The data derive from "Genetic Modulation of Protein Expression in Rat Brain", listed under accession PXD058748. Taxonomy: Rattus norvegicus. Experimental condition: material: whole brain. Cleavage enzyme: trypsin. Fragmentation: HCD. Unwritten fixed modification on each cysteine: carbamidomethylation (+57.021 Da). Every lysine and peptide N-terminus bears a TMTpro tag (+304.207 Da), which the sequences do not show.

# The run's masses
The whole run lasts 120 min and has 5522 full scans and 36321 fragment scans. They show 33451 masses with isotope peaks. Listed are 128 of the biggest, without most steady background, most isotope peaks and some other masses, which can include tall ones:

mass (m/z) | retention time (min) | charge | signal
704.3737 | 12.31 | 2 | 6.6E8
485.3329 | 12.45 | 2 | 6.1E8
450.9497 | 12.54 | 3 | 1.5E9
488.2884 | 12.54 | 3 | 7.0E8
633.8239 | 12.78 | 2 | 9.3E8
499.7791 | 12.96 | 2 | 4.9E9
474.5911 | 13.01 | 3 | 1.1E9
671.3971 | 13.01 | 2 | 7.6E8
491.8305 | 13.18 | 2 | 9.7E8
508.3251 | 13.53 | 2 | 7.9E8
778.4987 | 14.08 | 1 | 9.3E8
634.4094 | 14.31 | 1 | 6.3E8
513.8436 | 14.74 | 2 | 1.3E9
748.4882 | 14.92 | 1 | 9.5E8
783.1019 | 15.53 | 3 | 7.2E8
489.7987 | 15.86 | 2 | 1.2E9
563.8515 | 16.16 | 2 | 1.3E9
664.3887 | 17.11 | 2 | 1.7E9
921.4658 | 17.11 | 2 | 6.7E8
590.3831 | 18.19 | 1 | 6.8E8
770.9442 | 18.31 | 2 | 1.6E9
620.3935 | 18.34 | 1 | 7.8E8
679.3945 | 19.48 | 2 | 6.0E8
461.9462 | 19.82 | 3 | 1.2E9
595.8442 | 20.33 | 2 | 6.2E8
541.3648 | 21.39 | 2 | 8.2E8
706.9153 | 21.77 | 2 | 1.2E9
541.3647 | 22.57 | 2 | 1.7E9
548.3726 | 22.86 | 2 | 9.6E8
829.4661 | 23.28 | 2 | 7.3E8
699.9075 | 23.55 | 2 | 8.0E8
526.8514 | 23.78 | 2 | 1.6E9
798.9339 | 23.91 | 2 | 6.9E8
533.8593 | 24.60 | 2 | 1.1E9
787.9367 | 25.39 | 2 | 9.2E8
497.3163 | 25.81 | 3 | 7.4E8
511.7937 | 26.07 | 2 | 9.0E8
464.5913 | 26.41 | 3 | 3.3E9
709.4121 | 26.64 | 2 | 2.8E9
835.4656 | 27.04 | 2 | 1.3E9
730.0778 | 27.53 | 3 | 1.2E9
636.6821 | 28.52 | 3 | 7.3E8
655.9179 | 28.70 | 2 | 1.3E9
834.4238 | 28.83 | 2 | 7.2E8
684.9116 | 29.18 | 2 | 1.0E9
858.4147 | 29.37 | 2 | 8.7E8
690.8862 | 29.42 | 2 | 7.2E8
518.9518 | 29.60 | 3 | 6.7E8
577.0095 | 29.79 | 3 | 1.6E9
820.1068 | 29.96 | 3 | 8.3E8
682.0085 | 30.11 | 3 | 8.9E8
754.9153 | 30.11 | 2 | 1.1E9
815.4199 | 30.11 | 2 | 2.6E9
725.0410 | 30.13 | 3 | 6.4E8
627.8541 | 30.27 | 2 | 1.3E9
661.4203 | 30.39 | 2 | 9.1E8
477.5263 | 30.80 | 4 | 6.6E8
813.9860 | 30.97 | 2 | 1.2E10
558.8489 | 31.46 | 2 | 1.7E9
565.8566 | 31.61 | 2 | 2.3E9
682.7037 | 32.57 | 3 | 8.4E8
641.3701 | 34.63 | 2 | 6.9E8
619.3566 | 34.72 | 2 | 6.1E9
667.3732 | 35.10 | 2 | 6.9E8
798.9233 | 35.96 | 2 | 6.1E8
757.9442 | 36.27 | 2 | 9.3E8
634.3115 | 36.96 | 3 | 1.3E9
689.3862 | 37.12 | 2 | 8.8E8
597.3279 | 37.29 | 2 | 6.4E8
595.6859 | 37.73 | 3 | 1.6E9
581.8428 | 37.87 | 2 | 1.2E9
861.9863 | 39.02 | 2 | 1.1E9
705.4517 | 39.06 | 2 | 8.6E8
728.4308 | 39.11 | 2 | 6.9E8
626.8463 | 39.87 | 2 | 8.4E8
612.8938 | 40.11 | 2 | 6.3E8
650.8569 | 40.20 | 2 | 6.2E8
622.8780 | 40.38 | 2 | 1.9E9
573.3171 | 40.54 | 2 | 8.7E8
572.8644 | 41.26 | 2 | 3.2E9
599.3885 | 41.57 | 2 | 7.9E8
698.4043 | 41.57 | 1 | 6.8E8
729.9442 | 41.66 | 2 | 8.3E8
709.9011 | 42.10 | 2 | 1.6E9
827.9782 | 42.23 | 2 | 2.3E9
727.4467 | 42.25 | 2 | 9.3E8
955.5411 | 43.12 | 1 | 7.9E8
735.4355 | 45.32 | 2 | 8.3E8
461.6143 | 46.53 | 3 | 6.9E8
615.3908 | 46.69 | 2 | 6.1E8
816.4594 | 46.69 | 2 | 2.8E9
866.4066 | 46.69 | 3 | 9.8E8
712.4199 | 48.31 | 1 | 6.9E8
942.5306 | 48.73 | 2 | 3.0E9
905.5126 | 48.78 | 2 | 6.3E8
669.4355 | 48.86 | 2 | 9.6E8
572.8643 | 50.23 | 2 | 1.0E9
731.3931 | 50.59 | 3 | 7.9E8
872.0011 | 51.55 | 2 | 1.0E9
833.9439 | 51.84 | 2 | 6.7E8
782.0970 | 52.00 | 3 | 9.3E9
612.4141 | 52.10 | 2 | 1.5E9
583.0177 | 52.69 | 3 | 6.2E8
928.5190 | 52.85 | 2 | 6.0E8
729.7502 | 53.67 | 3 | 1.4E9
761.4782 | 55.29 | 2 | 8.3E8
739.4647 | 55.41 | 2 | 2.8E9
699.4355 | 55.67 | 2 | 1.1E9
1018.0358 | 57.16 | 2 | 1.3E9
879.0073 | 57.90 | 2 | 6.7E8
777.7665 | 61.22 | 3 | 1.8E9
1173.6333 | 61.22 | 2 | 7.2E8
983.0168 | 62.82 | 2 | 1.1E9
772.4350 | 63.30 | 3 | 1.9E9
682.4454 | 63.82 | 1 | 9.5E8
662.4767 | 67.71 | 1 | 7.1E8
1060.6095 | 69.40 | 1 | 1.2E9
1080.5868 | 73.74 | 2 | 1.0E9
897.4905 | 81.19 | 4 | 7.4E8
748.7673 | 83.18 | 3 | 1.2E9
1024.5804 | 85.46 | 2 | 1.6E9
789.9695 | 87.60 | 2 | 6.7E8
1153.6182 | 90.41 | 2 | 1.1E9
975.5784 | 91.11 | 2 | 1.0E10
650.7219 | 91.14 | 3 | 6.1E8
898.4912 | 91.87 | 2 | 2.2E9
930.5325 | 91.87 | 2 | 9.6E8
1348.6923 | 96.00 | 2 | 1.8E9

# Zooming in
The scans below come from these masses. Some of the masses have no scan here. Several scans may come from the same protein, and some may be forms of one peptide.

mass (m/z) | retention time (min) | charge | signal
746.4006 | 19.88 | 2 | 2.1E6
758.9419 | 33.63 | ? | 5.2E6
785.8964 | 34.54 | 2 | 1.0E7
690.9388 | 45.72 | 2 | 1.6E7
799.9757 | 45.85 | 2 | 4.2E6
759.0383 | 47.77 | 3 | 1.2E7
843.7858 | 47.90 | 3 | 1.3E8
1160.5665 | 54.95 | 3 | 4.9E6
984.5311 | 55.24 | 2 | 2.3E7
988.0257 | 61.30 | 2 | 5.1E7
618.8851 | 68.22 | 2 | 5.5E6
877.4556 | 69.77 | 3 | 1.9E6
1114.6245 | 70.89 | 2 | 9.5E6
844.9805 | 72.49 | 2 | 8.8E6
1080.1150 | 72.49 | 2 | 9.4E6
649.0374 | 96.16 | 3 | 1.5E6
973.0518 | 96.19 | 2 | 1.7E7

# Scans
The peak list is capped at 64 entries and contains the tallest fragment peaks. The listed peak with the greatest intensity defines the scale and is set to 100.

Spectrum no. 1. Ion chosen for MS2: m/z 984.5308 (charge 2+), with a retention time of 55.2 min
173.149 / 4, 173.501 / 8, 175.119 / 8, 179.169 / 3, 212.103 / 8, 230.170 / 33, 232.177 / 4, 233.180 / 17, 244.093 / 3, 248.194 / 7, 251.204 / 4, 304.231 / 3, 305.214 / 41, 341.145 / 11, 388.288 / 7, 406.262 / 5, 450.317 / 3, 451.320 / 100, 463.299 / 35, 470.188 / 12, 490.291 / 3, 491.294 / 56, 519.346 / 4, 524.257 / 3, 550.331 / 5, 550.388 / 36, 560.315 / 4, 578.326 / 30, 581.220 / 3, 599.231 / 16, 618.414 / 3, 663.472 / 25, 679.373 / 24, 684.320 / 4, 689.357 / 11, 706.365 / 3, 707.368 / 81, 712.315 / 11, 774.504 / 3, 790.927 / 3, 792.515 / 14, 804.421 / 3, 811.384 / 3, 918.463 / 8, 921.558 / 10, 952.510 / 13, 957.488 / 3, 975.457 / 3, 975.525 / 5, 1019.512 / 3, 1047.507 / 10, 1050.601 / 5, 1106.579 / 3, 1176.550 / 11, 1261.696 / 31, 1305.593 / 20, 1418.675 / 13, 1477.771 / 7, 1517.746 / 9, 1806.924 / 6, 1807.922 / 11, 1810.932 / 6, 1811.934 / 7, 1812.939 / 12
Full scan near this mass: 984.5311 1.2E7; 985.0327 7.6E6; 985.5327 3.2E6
Candidate: WSEPNEEELVK
Confidence: almost certain, 99%
Other candidates: none found
Protein: Flap endonuclease 1 (Fen1, Q5XIP6)
Labelled peaks:
- int. PN, 212.103
- int. NE, 244.093
- cleaved tag, 305.214
- int. EPN, 341.145
- y1, 451.320
- a1, 463.299
- int. EPNE, 470.188
- b1, 491.294
- a2, 550.331
- y2, 550.388
- b2-H2O, 560.315
- b2, 578.326
- int. PNEEE, 599.231
- y3, 663.472
- a3, 679.373
- b3-H2O, 689.357
- b3, 707.368
- int. PNEEEL, 712.315
- y4-H2O, 774.504
- y4, 792.515
- b4, 804.421
- b5, 918.463
- y5, 921.558
- parent-H2O²⁺, 975.525
- a6, 1019.512
- b6, 1047.507
- y6, 1050.601
- b7, 1176.550
- y8, 1261.696
- b8, 1305.593
- b9, 1418.675
- y10, 1477.771
- b10, 1517.746

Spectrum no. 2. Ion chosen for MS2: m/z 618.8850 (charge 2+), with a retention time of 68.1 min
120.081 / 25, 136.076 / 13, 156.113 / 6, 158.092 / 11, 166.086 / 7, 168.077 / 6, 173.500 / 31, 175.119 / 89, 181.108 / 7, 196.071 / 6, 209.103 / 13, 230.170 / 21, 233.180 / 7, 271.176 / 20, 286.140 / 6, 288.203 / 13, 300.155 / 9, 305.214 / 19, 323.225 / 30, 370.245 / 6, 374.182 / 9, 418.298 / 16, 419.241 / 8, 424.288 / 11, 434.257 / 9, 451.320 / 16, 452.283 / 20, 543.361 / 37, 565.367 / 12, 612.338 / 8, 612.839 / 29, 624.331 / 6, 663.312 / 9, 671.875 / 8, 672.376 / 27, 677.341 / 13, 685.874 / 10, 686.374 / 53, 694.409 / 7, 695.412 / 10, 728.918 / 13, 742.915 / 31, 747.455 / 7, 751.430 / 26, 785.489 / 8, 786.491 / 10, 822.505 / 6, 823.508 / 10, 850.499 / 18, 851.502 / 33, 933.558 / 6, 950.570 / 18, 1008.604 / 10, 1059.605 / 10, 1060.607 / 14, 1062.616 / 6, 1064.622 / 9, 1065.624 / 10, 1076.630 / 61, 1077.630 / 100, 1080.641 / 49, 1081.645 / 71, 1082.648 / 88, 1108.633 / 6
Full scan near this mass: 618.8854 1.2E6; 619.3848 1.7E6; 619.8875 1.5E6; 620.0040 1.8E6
Candidate: FIEGVVLR
Confidence: almost certain, 99%
Other candidates: none found
Protein: Squalene monooxygenase (Sqle, P52020)
Labelled peaks:
- immonium F, 120.081
- y1-NH3, 158.092
- y1, 175.119
- y2-NH3, 271.176
- int. EGV, 286.140
- y2, 288.203
- int. IEG, 300.155
- cleaved tag, 305.214
- y3-NH3, 370.245
- a1, 424.288
- b1, 452.283
- y5, 543.361
- b2, 565.367
- b3, 694.409
- b4, 751.430
- y7, 785.489
- a5, 822.505
- b5, 850.499

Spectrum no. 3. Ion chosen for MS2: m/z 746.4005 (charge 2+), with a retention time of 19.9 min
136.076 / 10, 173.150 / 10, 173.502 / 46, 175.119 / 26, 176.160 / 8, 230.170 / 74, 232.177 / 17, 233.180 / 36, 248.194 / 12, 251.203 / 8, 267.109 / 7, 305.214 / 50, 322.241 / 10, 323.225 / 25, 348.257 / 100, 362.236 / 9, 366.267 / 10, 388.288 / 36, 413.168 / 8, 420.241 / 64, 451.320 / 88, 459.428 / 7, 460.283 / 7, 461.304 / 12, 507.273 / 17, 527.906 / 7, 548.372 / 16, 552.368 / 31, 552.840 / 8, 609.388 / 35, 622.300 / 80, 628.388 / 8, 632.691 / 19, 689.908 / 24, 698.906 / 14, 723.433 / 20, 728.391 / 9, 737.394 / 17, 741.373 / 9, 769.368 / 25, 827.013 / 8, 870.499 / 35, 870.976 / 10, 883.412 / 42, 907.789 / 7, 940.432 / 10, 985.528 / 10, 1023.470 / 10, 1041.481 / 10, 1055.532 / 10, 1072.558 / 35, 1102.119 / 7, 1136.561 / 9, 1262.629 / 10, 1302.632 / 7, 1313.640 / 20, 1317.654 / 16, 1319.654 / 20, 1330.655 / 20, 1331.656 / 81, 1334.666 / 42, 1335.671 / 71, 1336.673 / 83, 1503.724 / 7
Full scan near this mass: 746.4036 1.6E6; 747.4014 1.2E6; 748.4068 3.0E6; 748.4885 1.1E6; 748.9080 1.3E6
Candidate: DSDFNGTK
Confidence: almost certain, 99%
Other candidates: none found
Protein: Myosin-10 (Myh11, A0A8I6A8G7)
Labelled peaks:
- cleaved tag, 305.214
- b1, 420.241
- y1, 451.320
- b2, 507.273
- y2, 552.368
- y3, 609.388
- b3, 622.300
- y4, 723.433
- parent-H2O²⁺, 737.394
- a4, 741.373
- b4, 769.368
- y5, 870.499
- b5, 883.412
- b6, 940.432
- y6, 985.528
- b7-H2O, 1023.470
- b7, 1041.481
- y7-NH3, 1055.532
- y7, 1072.558

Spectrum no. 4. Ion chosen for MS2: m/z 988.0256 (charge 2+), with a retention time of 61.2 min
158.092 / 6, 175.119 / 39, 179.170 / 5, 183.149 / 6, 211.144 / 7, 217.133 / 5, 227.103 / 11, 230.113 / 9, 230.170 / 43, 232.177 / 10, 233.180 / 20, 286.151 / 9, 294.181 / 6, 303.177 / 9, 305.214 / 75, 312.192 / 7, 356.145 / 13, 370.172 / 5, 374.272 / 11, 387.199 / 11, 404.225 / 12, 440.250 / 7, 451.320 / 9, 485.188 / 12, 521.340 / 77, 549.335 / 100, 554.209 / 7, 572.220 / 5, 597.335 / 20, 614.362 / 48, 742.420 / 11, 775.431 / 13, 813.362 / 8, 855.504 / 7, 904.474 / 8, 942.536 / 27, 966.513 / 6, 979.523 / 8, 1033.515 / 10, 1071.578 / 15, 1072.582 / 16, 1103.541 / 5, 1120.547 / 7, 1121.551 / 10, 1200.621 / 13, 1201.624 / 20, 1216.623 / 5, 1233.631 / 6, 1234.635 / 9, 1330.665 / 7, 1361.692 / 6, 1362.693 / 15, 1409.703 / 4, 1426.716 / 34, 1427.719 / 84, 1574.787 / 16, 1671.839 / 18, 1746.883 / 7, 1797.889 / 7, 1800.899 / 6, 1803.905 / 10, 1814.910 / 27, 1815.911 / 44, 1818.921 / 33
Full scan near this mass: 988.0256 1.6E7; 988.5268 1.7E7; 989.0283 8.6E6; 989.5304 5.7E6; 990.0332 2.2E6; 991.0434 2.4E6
Candidate: PFPEEESLQPLTQR
Confidence: almost certain, 99%
Other candidates: none found
Protein: Mitochondrial uncoupling protein 4 (Slc25a27, Q9EPH5)
Labelled peaks:
- y1-NH3, 158.092
- y1, 175.119
- int. PL-CO, 183.149
- int. PL, 211.144
- int. PE, 227.103
- int. TQ, 230.113
- y2-NH3, 286.151
- int. PLT-H2O, 294.181
- y2, 303.177
- cleaved tag, 305.214
- int. PLT, 312.192
- int. PEE, 356.145
- a1, 374.272
- y3-NH3, 387.199
- y3, 404.225
- int. QPLT, 440.250
- int. PEEE, 485.188
- a2, 521.340
- b2, 549.335
- int. PEEES, 572.220
- y5-NH3, 597.335
- y5, 614.362
- y6, 742.420
- b4, 775.431
- y7, 855.504
- b5, 904.474
- y8, 942.536
- b6, 1033.515
- y9, 1071.578
- y9 isotope, 1072.582
- b7, 1120.547
- y10, 1200.621
- b8, 1233.631
- b9, 1361.692
- y12, 1426.716

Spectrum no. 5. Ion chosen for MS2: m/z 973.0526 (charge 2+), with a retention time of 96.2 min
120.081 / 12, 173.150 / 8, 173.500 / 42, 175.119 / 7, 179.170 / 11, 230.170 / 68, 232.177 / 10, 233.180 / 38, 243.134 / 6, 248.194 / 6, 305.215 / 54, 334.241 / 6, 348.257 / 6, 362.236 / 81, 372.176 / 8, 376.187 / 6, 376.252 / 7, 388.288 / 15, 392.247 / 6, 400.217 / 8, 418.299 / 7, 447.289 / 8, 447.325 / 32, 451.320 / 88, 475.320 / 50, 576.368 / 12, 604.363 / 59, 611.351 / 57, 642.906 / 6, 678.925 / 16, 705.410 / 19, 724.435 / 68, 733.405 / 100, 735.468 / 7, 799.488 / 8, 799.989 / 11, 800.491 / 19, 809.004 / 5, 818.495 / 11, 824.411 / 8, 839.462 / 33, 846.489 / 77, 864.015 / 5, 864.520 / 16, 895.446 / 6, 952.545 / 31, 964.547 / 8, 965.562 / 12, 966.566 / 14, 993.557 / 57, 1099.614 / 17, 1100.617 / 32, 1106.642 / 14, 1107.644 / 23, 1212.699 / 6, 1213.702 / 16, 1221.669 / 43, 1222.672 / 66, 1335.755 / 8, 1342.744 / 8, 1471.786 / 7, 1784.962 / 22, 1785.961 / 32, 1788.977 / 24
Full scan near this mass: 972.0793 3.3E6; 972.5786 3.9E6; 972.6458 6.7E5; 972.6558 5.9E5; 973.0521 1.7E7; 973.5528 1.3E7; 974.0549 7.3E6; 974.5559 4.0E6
Candidate: GIEELFLDLCK
Confidence: almost certain, 99%
Other candidates: none found
Protein: Ras-related protein Rab-21 (Rab21, Q6AXT5)
Labelled peaks:
- immonium F, 120.081
- int. IE, 243.134
- cleaved tag, 305.215
- a1, 334.241
- b1, 362.236
- int. IEE, 372.176
- int. FLD, 376.187
- a2, 447.325
- y1, 451.320
- b2, 475.320
- a3, 576.368
- b3, 604.363
- y2, 611.351
- a4, 705.410
- y3, 724.435
- b4, 733.405
- a5, 818.495
- y4, 839.462
- b5, 846.489
- y5, 952.545
- parent-NH3²⁺, 964.547
- a6, 965.562
- a6 isotope, 966.566
- b6, 993.557
- y6, 1099.614
- b7, 1106.642
- y7, 1212.699
- b8, 1221.669

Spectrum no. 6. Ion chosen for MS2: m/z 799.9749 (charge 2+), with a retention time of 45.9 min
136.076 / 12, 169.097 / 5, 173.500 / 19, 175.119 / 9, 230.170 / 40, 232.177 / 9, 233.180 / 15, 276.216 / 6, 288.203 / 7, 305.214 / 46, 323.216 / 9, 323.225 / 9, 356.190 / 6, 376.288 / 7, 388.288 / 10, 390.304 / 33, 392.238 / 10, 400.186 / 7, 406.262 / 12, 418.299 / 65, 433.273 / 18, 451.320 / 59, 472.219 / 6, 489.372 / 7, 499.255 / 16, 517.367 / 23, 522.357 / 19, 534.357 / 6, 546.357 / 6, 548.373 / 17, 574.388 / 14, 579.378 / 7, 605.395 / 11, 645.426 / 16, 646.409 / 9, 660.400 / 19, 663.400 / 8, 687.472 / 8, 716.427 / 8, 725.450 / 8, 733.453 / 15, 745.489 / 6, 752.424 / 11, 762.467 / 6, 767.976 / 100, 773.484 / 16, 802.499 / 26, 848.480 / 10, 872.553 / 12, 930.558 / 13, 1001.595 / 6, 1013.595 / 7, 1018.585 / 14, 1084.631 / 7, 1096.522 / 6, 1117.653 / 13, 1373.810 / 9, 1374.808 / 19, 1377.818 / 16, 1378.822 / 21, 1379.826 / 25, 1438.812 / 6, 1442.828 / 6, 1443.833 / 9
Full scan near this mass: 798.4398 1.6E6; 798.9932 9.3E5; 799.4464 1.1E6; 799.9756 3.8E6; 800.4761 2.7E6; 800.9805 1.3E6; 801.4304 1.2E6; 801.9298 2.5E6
Candidate: IVGLDQM[+15.9949]AK
Confidence: almost certain, 99%
Other candidates: none found
Protein: Myosin-10 (Myh11, A0A8I6A8G7)
Labelled peaks:
- cleaved tag, 305.214
- a1, 390.304
- b1, 418.299
- y1, 451.320
- a2, 489.372
- b2, 517.367
- y2, 522.357
- b3, 574.388
- y3-CH4SO, 605.395
- b4, 687.472
- y4-CH4SO, 733.453
- parent-CH4SO²⁺, 767.976
- b5, 802.499
- y5-CH4SO, 848.480
- b6, 930.558
- b7-CH4SO, 1013.595
- y7-CH4SO, 1018.585
- b8-CH4SO, 1084.631
- y8-CH4SO, 1117.653

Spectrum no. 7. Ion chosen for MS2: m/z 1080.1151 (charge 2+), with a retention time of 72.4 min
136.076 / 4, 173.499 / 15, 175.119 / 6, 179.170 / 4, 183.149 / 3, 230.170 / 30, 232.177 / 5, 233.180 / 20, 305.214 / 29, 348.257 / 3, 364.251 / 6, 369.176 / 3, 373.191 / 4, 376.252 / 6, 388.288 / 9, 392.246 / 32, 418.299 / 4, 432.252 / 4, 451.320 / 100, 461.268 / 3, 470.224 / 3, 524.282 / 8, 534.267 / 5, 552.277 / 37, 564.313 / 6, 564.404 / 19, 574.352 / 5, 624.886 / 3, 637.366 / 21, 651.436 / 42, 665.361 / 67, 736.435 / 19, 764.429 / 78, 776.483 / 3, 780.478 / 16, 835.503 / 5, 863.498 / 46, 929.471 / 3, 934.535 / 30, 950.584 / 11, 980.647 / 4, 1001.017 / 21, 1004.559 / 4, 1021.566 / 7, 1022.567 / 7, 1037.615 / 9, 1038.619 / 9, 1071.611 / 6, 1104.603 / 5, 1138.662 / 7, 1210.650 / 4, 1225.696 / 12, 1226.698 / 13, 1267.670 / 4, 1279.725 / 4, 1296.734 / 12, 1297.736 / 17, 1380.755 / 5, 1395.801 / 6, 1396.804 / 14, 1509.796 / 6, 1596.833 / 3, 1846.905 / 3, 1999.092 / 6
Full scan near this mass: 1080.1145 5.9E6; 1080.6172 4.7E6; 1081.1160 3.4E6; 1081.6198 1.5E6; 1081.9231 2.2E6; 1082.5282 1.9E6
Candidate: SCLVVASTSGLESIK
Confidence: almost certain, 99%
Other candidates: none found
Protein: E3 ubiquitin-protein ligase (Ubr1, D5MTG9)
Labelled peaks:
- cleaved tag, 305.214
- a1, 364.251
- int. CLV, 373.191
- b1, 392.246
- y1, 451.320
- a2, 524.282
- b2-H2O, 534.267
- b2, 552.277
- y2, 564.404
- a3, 637.366
- y3, 651.436
- b3, 665.361
- a4, 736.435
- b4, 764.429
- y4, 780.478
- a5, 835.503
- b5, 863.498
- b6, 934.535
- y6, 950.584
- b7, 1021.566
- b7 isotope, 1022.567
- y7, 1037.615
- y7 isotope, 1038.619
- parent-NH3²⁺, 1071.611
- b8-H2O, 1104.603
- y8, 1138.662
- y9, 1225.696
- y9 isotope, 1226.698
- y10, 1296.734
- y10 isotope, 1297.736
- y11, 1395.801

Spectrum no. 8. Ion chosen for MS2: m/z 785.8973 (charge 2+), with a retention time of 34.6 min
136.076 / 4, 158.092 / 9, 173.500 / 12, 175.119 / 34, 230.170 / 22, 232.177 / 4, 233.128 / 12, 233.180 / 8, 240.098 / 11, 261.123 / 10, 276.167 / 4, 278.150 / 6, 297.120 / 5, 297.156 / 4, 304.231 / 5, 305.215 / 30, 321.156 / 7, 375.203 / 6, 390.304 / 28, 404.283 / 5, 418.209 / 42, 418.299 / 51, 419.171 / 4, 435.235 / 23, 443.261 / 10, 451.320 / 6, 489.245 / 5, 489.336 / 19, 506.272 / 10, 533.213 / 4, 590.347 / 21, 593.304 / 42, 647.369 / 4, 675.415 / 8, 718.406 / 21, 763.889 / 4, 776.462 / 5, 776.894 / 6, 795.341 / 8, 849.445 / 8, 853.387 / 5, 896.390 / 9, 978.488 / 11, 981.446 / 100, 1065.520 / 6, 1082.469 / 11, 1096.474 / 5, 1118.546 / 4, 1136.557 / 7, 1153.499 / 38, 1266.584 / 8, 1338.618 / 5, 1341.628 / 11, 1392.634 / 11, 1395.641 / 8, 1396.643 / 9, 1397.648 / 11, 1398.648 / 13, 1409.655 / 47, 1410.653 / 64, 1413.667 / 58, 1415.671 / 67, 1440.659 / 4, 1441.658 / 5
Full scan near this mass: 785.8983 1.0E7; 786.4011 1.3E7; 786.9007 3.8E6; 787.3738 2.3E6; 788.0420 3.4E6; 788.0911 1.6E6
Candidate: LGDGAMESAPYR
Confidence: almost certain, 99%
Other candidates: none found
Protein: Mitochondrial uncoupling protein 4 (Slc25a27, Q9EPH5)
Labelled peaks:
- immonium Y, 136.076
- y1-NH3, 158.092
- y1, 175.119
- int. PY-CO, 233.128
- int. PY, 261.123
- cleaved tag, 305.215
- y2-NH3, 321.156
- a1, 390.304
- y3-NH3, 418.209
- b1, 418.299
- y3, 435.235
- y4-NH3, 489.245
- y4, 506.272
- b3, 590.347
- y5, 593.304
- b4, 647.369
- b5, 718.406
- parent-H2O²⁺, 776.894
- b6, 849.445
- y7, 853.387
- b7, 978.488
- y9, 981.446
- b8, 1065.520
- y10, 1096.474
- b9-H2O, 1118.546
- b9, 1136.557
- y11, 1153.499

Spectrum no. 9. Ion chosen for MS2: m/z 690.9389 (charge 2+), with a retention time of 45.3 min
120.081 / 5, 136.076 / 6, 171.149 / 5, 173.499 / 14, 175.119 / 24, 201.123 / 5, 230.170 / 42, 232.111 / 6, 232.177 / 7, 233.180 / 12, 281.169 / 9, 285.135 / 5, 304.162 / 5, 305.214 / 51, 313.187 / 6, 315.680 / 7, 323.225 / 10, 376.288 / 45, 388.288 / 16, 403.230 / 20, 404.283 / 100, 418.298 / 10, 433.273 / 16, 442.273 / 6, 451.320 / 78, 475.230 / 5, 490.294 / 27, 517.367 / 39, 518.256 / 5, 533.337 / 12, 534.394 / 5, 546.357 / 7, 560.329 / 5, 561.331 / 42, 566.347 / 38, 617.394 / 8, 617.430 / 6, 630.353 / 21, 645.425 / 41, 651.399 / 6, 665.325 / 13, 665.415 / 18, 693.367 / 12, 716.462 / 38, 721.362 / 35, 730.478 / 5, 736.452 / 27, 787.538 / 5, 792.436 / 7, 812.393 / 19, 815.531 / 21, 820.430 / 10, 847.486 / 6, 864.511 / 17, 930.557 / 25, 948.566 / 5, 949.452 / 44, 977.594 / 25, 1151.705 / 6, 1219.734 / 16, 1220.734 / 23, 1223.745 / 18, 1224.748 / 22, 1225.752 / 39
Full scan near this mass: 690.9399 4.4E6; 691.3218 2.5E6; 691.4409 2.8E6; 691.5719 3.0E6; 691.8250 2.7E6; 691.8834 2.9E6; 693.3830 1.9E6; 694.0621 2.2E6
Candidate: VLQAVDK
Confidence: almost certain, 99%
Other candidates: none found
Protein: GPN-loop GTPase 2 (Gpn2, D4A7C0)
Labelled peaks:
- cleaved tag, 305.214
- int. LQA, 313.187
- a1, 376.288
- b1, 404.283
- y1, 451.320
- b2, 517.367
- y2, 566.347
- a3, 617.430
- b3, 645.425
- y3, 665.415
- b4, 716.462
- y4, 736.452
- a5, 787.538
- b5, 815.531
- y5-NH3, 847.486
- y5, 864.511
- b6, 930.557
- y6, 977.594

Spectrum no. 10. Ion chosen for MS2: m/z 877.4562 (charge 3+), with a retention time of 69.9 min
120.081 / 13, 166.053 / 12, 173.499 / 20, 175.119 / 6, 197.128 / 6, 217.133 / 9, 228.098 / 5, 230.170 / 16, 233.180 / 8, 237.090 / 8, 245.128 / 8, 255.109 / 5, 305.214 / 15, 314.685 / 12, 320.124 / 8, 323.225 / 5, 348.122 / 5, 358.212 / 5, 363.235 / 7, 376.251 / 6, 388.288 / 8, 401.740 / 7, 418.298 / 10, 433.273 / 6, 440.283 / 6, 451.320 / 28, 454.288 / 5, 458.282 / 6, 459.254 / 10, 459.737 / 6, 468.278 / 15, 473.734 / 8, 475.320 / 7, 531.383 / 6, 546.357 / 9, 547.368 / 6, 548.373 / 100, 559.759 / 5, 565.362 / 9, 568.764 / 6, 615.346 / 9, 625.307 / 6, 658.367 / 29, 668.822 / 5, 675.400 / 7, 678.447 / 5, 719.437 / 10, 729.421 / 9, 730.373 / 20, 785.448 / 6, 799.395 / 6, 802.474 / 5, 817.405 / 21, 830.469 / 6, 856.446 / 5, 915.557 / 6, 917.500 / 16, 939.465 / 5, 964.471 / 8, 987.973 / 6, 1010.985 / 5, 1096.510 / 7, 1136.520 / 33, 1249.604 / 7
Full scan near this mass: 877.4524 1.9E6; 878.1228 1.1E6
Candidate: LIHGLSMSMDSEEAM[+15.9949]INK
Confidence: about even, 40%
Other candidates: LIHGLSM[+15.9949]SMDSEEAMINK - less likely, 25%; LIHGLSMSM[+15.9949]DSEEAMINK - less likely, 25%
Too few site-determining ions to place the modification firmly.
Protein: Cullin 2 (Cul2, D4A0H4)
Labelled peaks under the best match:
- cleaved tag, 305.214
- b4²⁺, 363.235
- b1, 418.298
- y1, 451.320
- b6-H2O²⁺, 454.288
- b2, 531.383
- y2, 565.362
- y3, 678.447

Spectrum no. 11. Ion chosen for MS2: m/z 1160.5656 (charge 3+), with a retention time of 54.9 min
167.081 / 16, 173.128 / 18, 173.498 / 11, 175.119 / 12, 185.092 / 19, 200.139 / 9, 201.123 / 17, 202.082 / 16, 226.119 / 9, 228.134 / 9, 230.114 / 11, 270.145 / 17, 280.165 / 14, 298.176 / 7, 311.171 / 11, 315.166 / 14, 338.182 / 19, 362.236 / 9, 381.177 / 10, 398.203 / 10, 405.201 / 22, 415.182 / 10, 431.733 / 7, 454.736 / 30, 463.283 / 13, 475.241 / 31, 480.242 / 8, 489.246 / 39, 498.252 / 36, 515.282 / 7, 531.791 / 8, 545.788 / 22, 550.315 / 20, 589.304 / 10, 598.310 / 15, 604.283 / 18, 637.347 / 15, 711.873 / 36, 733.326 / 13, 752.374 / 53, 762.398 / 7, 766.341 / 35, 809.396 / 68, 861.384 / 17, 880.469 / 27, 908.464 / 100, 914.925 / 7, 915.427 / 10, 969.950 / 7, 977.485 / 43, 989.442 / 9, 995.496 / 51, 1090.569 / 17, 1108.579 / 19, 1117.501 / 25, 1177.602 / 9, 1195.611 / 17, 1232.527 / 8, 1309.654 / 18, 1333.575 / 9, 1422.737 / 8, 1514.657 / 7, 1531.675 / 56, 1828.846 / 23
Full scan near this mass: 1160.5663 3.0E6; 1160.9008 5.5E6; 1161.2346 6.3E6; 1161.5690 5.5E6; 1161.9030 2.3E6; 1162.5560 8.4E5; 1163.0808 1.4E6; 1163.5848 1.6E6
Candidate: GTSSDGVSLSNLTQPSLPTTDQQQEEHYR
Confidence: almost certain, 99%
Other candidates: none found
Protein: Regulation of nuclear pre-mRNA domain containing 2 (Rprd2, A0A0G2JTD1)
Labelled peaks:
- int. PS-H2O, 167.081
- int. SL-CO, 173.128
- y1, 175.119
- int. PS, 185.092
- int. NL-CO, 200.139
- int. SL, 201.123
- int. SN, 202.082
- int. QP, 226.119
- int. NL, 228.134
- int. TQ, 230.114
- int. PSL-H2O, 280.165
- int. PSL, 298.176
- int. LSN, 315.166
- y2, 338.182
- b1, 362.236
- int. PTTD, 415.182
- b2, 463.283
- y3, 475.241
- b3, 550.315
- y4, 604.283
- b4, 637.347
- y5, 733.326
- b5, 752.374
- y12²⁺, 766.341
- b6, 809.396
- y6, 861.384
- a7, 880.469
- b7, 908.464
- y15²⁺, 914.925
- y15²⁺ isotope, 915.427
- y16-H2O²⁺, 969.950
- b8-H2O, 977.485
- y7, 989.442
- b8, 995.496
- b9-H2O, 1090.569
- b9, 1108.579
- y8, 1117.501
- b10-H2O, 1177.602
- b10, 1195.611
- y9, 1232.527
- b11, 1309.654
- y10, 1333.575
- b12, 1422.737
- y12-NH3, 1514.657
- y12, 1531.675
- y15, 1828.846

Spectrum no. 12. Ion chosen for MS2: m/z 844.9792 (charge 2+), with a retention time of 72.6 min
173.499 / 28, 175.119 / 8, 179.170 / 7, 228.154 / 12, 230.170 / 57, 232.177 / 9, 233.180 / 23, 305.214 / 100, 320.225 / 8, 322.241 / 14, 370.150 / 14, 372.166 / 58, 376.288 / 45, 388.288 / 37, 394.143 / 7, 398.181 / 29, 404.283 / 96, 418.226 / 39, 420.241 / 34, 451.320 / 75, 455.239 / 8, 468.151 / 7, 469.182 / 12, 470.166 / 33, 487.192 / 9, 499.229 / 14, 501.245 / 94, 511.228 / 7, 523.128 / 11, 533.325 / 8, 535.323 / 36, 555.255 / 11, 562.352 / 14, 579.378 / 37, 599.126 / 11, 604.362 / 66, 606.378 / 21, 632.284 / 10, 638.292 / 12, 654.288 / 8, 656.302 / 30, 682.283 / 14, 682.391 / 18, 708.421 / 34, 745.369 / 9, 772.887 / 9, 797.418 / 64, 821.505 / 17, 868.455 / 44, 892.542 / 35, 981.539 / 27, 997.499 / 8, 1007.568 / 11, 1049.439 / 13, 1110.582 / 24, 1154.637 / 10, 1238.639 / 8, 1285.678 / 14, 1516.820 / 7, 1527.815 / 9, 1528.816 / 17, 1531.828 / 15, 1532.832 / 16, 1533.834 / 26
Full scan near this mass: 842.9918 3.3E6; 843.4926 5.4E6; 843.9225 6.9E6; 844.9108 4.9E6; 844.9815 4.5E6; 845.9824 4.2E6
Candidate: VMFDALEQK
Confidence: almost certain, 99%
Other candidates: none found
Protein: Ubiquitin carboxyl-terminal hydrolase 47 (Usp47, A0A8I6A571)
Labelled peaks:
- cleaved tag, 305.214
- a1, 376.288
- int. MFD, 394.143
- b1, 404.283
- y1, 451.320
- b2, 535.323
- y2-NH3, 562.352
- y2, 579.378
- b3, 682.391
- y3, 708.421
- b4, 797.418
- y4, 821.505
- b5, 868.455
- y5, 892.542
- b6, 981.539
- y6, 1007.568
- b7, 1110.582
- y7, 1154.637
- b8, 1238.639
- y8, 1285.678

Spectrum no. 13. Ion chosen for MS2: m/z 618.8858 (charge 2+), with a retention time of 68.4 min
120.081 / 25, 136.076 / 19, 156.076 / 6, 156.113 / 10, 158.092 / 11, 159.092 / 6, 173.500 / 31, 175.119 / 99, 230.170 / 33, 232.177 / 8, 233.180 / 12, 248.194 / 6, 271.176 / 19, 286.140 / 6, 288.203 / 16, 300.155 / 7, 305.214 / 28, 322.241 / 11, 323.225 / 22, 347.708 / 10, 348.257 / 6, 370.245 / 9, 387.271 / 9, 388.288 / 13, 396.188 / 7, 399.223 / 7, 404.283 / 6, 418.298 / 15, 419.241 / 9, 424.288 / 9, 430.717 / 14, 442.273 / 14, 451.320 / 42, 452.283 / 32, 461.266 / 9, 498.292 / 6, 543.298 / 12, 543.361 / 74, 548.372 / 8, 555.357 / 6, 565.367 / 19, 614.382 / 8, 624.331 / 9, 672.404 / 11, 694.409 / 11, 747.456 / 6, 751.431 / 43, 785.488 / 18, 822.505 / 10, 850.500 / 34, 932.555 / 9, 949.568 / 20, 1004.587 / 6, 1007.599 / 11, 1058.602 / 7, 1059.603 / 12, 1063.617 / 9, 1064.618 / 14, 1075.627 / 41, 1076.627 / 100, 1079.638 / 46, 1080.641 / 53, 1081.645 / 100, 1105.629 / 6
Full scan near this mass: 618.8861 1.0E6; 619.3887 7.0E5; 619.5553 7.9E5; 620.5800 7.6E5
The same precursor as scan 2 and at about the same time. Shared peaks include that scan's b2, b3, b4, b5, y1, y2, y5 and y7.
Candidate: FIEGVVLR
Confidence: almost certain, 99%
Other candidates: none found
Protein: Squalene monooxygenase (Sqle, P52020)
Labelled peaks:
- immonium F, 120.081
- y1-NH3, 158.092
- y1, 175.119
- y2-NH3, 271.176
- int. EGV, 286.140
- y2, 288.203
- int. IEG, 300.155
- cleaved tag, 305.214
- y3-NH3, 370.245
- y3, 387.271
- int. IEGV, 399.223
- a1, 424.288
- b1, 452.283
- y5, 543.361
- b2, 565.367
- y6, 672.404
- b3, 694.409
- b4, 751.431
- y7, 785.488
- a5, 822.505
- b5, 850.500
- b6, 949.568

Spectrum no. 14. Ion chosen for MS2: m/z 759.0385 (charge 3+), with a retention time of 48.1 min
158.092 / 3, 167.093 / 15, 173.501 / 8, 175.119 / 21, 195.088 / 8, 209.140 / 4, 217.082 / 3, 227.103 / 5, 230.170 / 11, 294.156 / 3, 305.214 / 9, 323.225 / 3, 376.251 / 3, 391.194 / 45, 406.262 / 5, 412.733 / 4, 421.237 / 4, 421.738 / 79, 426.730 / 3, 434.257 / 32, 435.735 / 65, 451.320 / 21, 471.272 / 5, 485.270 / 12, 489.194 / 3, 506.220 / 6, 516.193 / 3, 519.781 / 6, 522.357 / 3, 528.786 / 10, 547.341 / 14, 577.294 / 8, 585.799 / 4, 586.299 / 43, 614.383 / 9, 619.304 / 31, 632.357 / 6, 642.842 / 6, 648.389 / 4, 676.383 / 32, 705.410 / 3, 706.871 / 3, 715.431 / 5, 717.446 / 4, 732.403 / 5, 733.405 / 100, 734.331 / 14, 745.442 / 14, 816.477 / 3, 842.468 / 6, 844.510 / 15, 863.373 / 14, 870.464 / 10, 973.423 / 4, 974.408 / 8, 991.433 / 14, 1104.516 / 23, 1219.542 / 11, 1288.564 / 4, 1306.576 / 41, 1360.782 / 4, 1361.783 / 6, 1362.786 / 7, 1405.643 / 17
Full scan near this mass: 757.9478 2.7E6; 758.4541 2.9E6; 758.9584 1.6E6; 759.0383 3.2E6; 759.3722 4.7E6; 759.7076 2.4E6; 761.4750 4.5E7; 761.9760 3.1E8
Candidate: ELEGHVSDLQEDLDSER
Confidence: almost certain, 99%
Other candidates: none found
Protein: Myosin-10 (Myh11, A0A8I6A8G7)
Labelled peaks:
- y1-NH3, 158.092
- int. GH-CO, 167.093
- y1, 175.119
- int. GH, 195.088
- int. SE, 217.082
- int. GHV, 294.156
- cleaved tag, 305.214
- y3, 391.194
- a1, 406.262
- b5-H2O²⁺, 426.730
- b1, 434.257
- b5²⁺, 435.735
- b6²⁺, 485.270
- y4-NH3, 489.194
- y4, 506.220
- b7-H2O²⁺, 519.781
- b7²⁺, 528.786
- b2, 547.341
- b8-H2O²⁺, 577.294
- b8²⁺, 586.299
- y5, 619.304
- b9²⁺, 642.842
- a3, 648.389
- b3, 676.383
- a4, 705.410
- b10²⁺, 706.871
- b4, 733.405
- y6, 734.331
- a5, 842.468
- y7, 863.373
- b5, 870.464
- y8-H2O, 973.423
- y8-NH3, 974.408
- y8, 991.433
- y9, 1104.516
- y10, 1219.542
- y11-H2O, 1288.564
- y11, 1306.576
- y12, 1405.643

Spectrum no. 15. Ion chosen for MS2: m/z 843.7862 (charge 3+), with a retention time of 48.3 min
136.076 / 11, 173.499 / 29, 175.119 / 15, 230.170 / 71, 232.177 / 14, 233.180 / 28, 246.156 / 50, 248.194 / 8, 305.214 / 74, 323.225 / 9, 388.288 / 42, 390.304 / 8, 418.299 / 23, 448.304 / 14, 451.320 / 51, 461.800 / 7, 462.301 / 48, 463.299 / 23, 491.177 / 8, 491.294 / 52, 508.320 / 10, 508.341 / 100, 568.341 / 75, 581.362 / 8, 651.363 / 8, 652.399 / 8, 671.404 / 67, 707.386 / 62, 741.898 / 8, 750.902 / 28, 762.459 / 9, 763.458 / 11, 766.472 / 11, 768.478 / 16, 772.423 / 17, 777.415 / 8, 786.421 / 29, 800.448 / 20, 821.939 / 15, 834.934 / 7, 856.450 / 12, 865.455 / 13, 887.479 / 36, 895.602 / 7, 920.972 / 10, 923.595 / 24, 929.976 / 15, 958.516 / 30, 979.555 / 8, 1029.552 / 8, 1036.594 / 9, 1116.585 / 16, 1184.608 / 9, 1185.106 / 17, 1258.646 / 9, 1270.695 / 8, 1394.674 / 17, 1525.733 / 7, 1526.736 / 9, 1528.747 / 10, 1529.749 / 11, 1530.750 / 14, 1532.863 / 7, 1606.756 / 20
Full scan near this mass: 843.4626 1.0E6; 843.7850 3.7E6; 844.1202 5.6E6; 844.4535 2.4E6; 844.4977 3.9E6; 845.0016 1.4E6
Candidate: WKPDYDSAASEYGK
Confidence: almost certain, 99%
Other candidates: none found
Protein: Gamma-soluble NSF attachment protein (Napg, A6IXL2)
Labelled peaks:
- immonium Y, 136.076
- cleaved tag, 305.214
- y1, 451.320
- b2²⁺, 462.301
- a1, 463.299
- int. PDYD, 491.177
- b1, 491.294
- y2, 508.341
- b4²⁺, 568.341
- y3, 671.404
- b6²⁺, 707.386
- b7-H2O²⁺, 741.898
- b7²⁺, 750.902
- b8-H2O²⁺, 777.415
- b8²⁺, 786.421
- y4, 800.448
- b9²⁺, 821.939
- b10-H2O²⁺, 856.450
- b10²⁺, 865.455
- y5, 887.479
- a2, 895.602
- b11-H2O²⁺, 920.972
- b2, 923.595
- b11²⁺, 929.976
- y6, 958.516
- y7, 1029.552
- y8, 1116.585
- y10, 1394.674
- y12, 1606.756

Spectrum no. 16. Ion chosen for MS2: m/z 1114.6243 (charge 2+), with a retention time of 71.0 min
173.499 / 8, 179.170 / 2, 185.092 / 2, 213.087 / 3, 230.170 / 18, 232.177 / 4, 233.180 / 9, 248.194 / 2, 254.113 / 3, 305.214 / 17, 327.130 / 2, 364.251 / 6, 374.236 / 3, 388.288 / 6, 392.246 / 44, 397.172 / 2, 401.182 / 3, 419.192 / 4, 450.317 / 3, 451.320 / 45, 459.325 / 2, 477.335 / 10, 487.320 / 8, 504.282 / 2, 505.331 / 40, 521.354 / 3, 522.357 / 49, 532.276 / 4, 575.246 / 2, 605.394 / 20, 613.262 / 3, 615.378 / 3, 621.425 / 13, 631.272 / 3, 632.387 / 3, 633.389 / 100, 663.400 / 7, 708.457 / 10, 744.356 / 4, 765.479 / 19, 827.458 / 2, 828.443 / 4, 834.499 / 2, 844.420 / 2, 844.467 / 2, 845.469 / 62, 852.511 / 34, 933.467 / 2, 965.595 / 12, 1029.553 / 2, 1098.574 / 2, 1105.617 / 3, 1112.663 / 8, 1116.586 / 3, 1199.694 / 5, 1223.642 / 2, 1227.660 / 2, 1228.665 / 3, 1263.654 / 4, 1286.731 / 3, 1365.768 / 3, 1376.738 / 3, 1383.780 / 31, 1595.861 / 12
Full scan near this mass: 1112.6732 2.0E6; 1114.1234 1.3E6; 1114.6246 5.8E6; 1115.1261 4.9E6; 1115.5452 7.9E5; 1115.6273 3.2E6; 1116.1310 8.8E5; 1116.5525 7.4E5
Candidate: SLQPDPSSFISGSVAK
Confidence: almost certain, 99%
Other candidates: none found
Protein: Similar to RalBP1 associated Eps domain containing protein 2 (RalBP1-interacting protein 2) (Predicted) (Reps2, A6K2P2)
Labelled peaks:
- int. PS, 185.092
- int. PD, 213.087
- cleaved tag, 305.214
- a1, 364.251
- b1, 392.246
- int. PDPS, 397.172
- int. PSSF, 419.192
- y1, 451.320
- a2, 477.335
- b2-H2O, 487.320
- b2, 505.331
- y2, 522.357
- int. PSSFI, 532.276
- a3, 605.394
- b3-H2O, 615.378
- y3, 621.425
- int. PDPSSF, 631.272
- b3, 633.389
- y4, 708.457
- y5, 765.479
- b5-H2O, 827.458
- b5-NH3, 828.443
- y6-H2O, 834.499
- b5, 845.469
- y6, 852.511
- y7, 965.595
- b7, 1029.553
- b8-H2O, 1098.574
- parent-H2O²⁺, 1105.617
- y8, 1112.663
- b8, 1116.586
- y9, 1199.694
- b9, 1263.654
- y10, 1286.731
- y11-H2O, 1365.768
- b10, 1376.738
- y11, 1383.780
- y13, 1595.861

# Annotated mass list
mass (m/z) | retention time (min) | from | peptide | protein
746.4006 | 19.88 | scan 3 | DSDFNGTK | Myh11
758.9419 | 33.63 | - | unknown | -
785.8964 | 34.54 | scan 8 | LGDGAMESAPYR | Slc25a27
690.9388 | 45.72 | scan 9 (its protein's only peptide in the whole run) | VLQAVDK | Gpn2 (rests on one peptide)
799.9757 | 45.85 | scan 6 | IVGLDQM[+15.9949]AK | Myh11
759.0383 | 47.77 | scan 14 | ELEGHVSDLQEDLDSER | Myh11
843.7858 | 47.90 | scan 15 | WKPDYDSAASEYGK | Napg
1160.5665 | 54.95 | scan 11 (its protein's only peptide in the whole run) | GTSSDGVSLSNLTQPSLPTTDQQQEEHYR | Rprd2 (rests on one peptide)
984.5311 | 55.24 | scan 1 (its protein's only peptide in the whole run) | WSEPNEEELVK | Fen1 (rests on one peptide)
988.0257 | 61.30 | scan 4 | PFPEEESLQPLTQR | Slc25a27
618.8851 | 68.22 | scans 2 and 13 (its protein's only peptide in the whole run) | FIEGVVLR | Sqle (rests on one peptide)
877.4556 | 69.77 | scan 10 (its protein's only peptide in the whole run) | LIHGLSMSMDSEEAM[+15.9949]INK (site uncertain) | Cul2 (rests on one peptide)
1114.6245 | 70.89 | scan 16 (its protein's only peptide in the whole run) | SLQPDPSSFISGSVAK | Reps2 (rests on one peptide)
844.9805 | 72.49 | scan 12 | VMFDALEQK | Usp47
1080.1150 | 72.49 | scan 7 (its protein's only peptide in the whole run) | SCLVVASTSGLESIK | Ubr1 (rests on one peptide)
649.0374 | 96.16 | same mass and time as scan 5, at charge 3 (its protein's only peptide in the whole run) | GIEELFLDLCK | Rab21 (rests on one peptide)
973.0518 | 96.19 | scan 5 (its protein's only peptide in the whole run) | GIEELFLDLCK | Rab21 (rests on one peptide)

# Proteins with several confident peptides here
- Scans 3, 6 and 14: 3 peptides of Myosin-10 (Myh11, A0A8I6A8G7). These scans cover residues 624-632, 1114-1130 and 1961-1968 of its 1971 residues.
- Scans 4 and 8: 2 peptides of Mitochondrial uncoupling protein 4 (Slc25a27, Q9EPH5). These scans cover residues 2-15 and 57-68 of its 365 residues.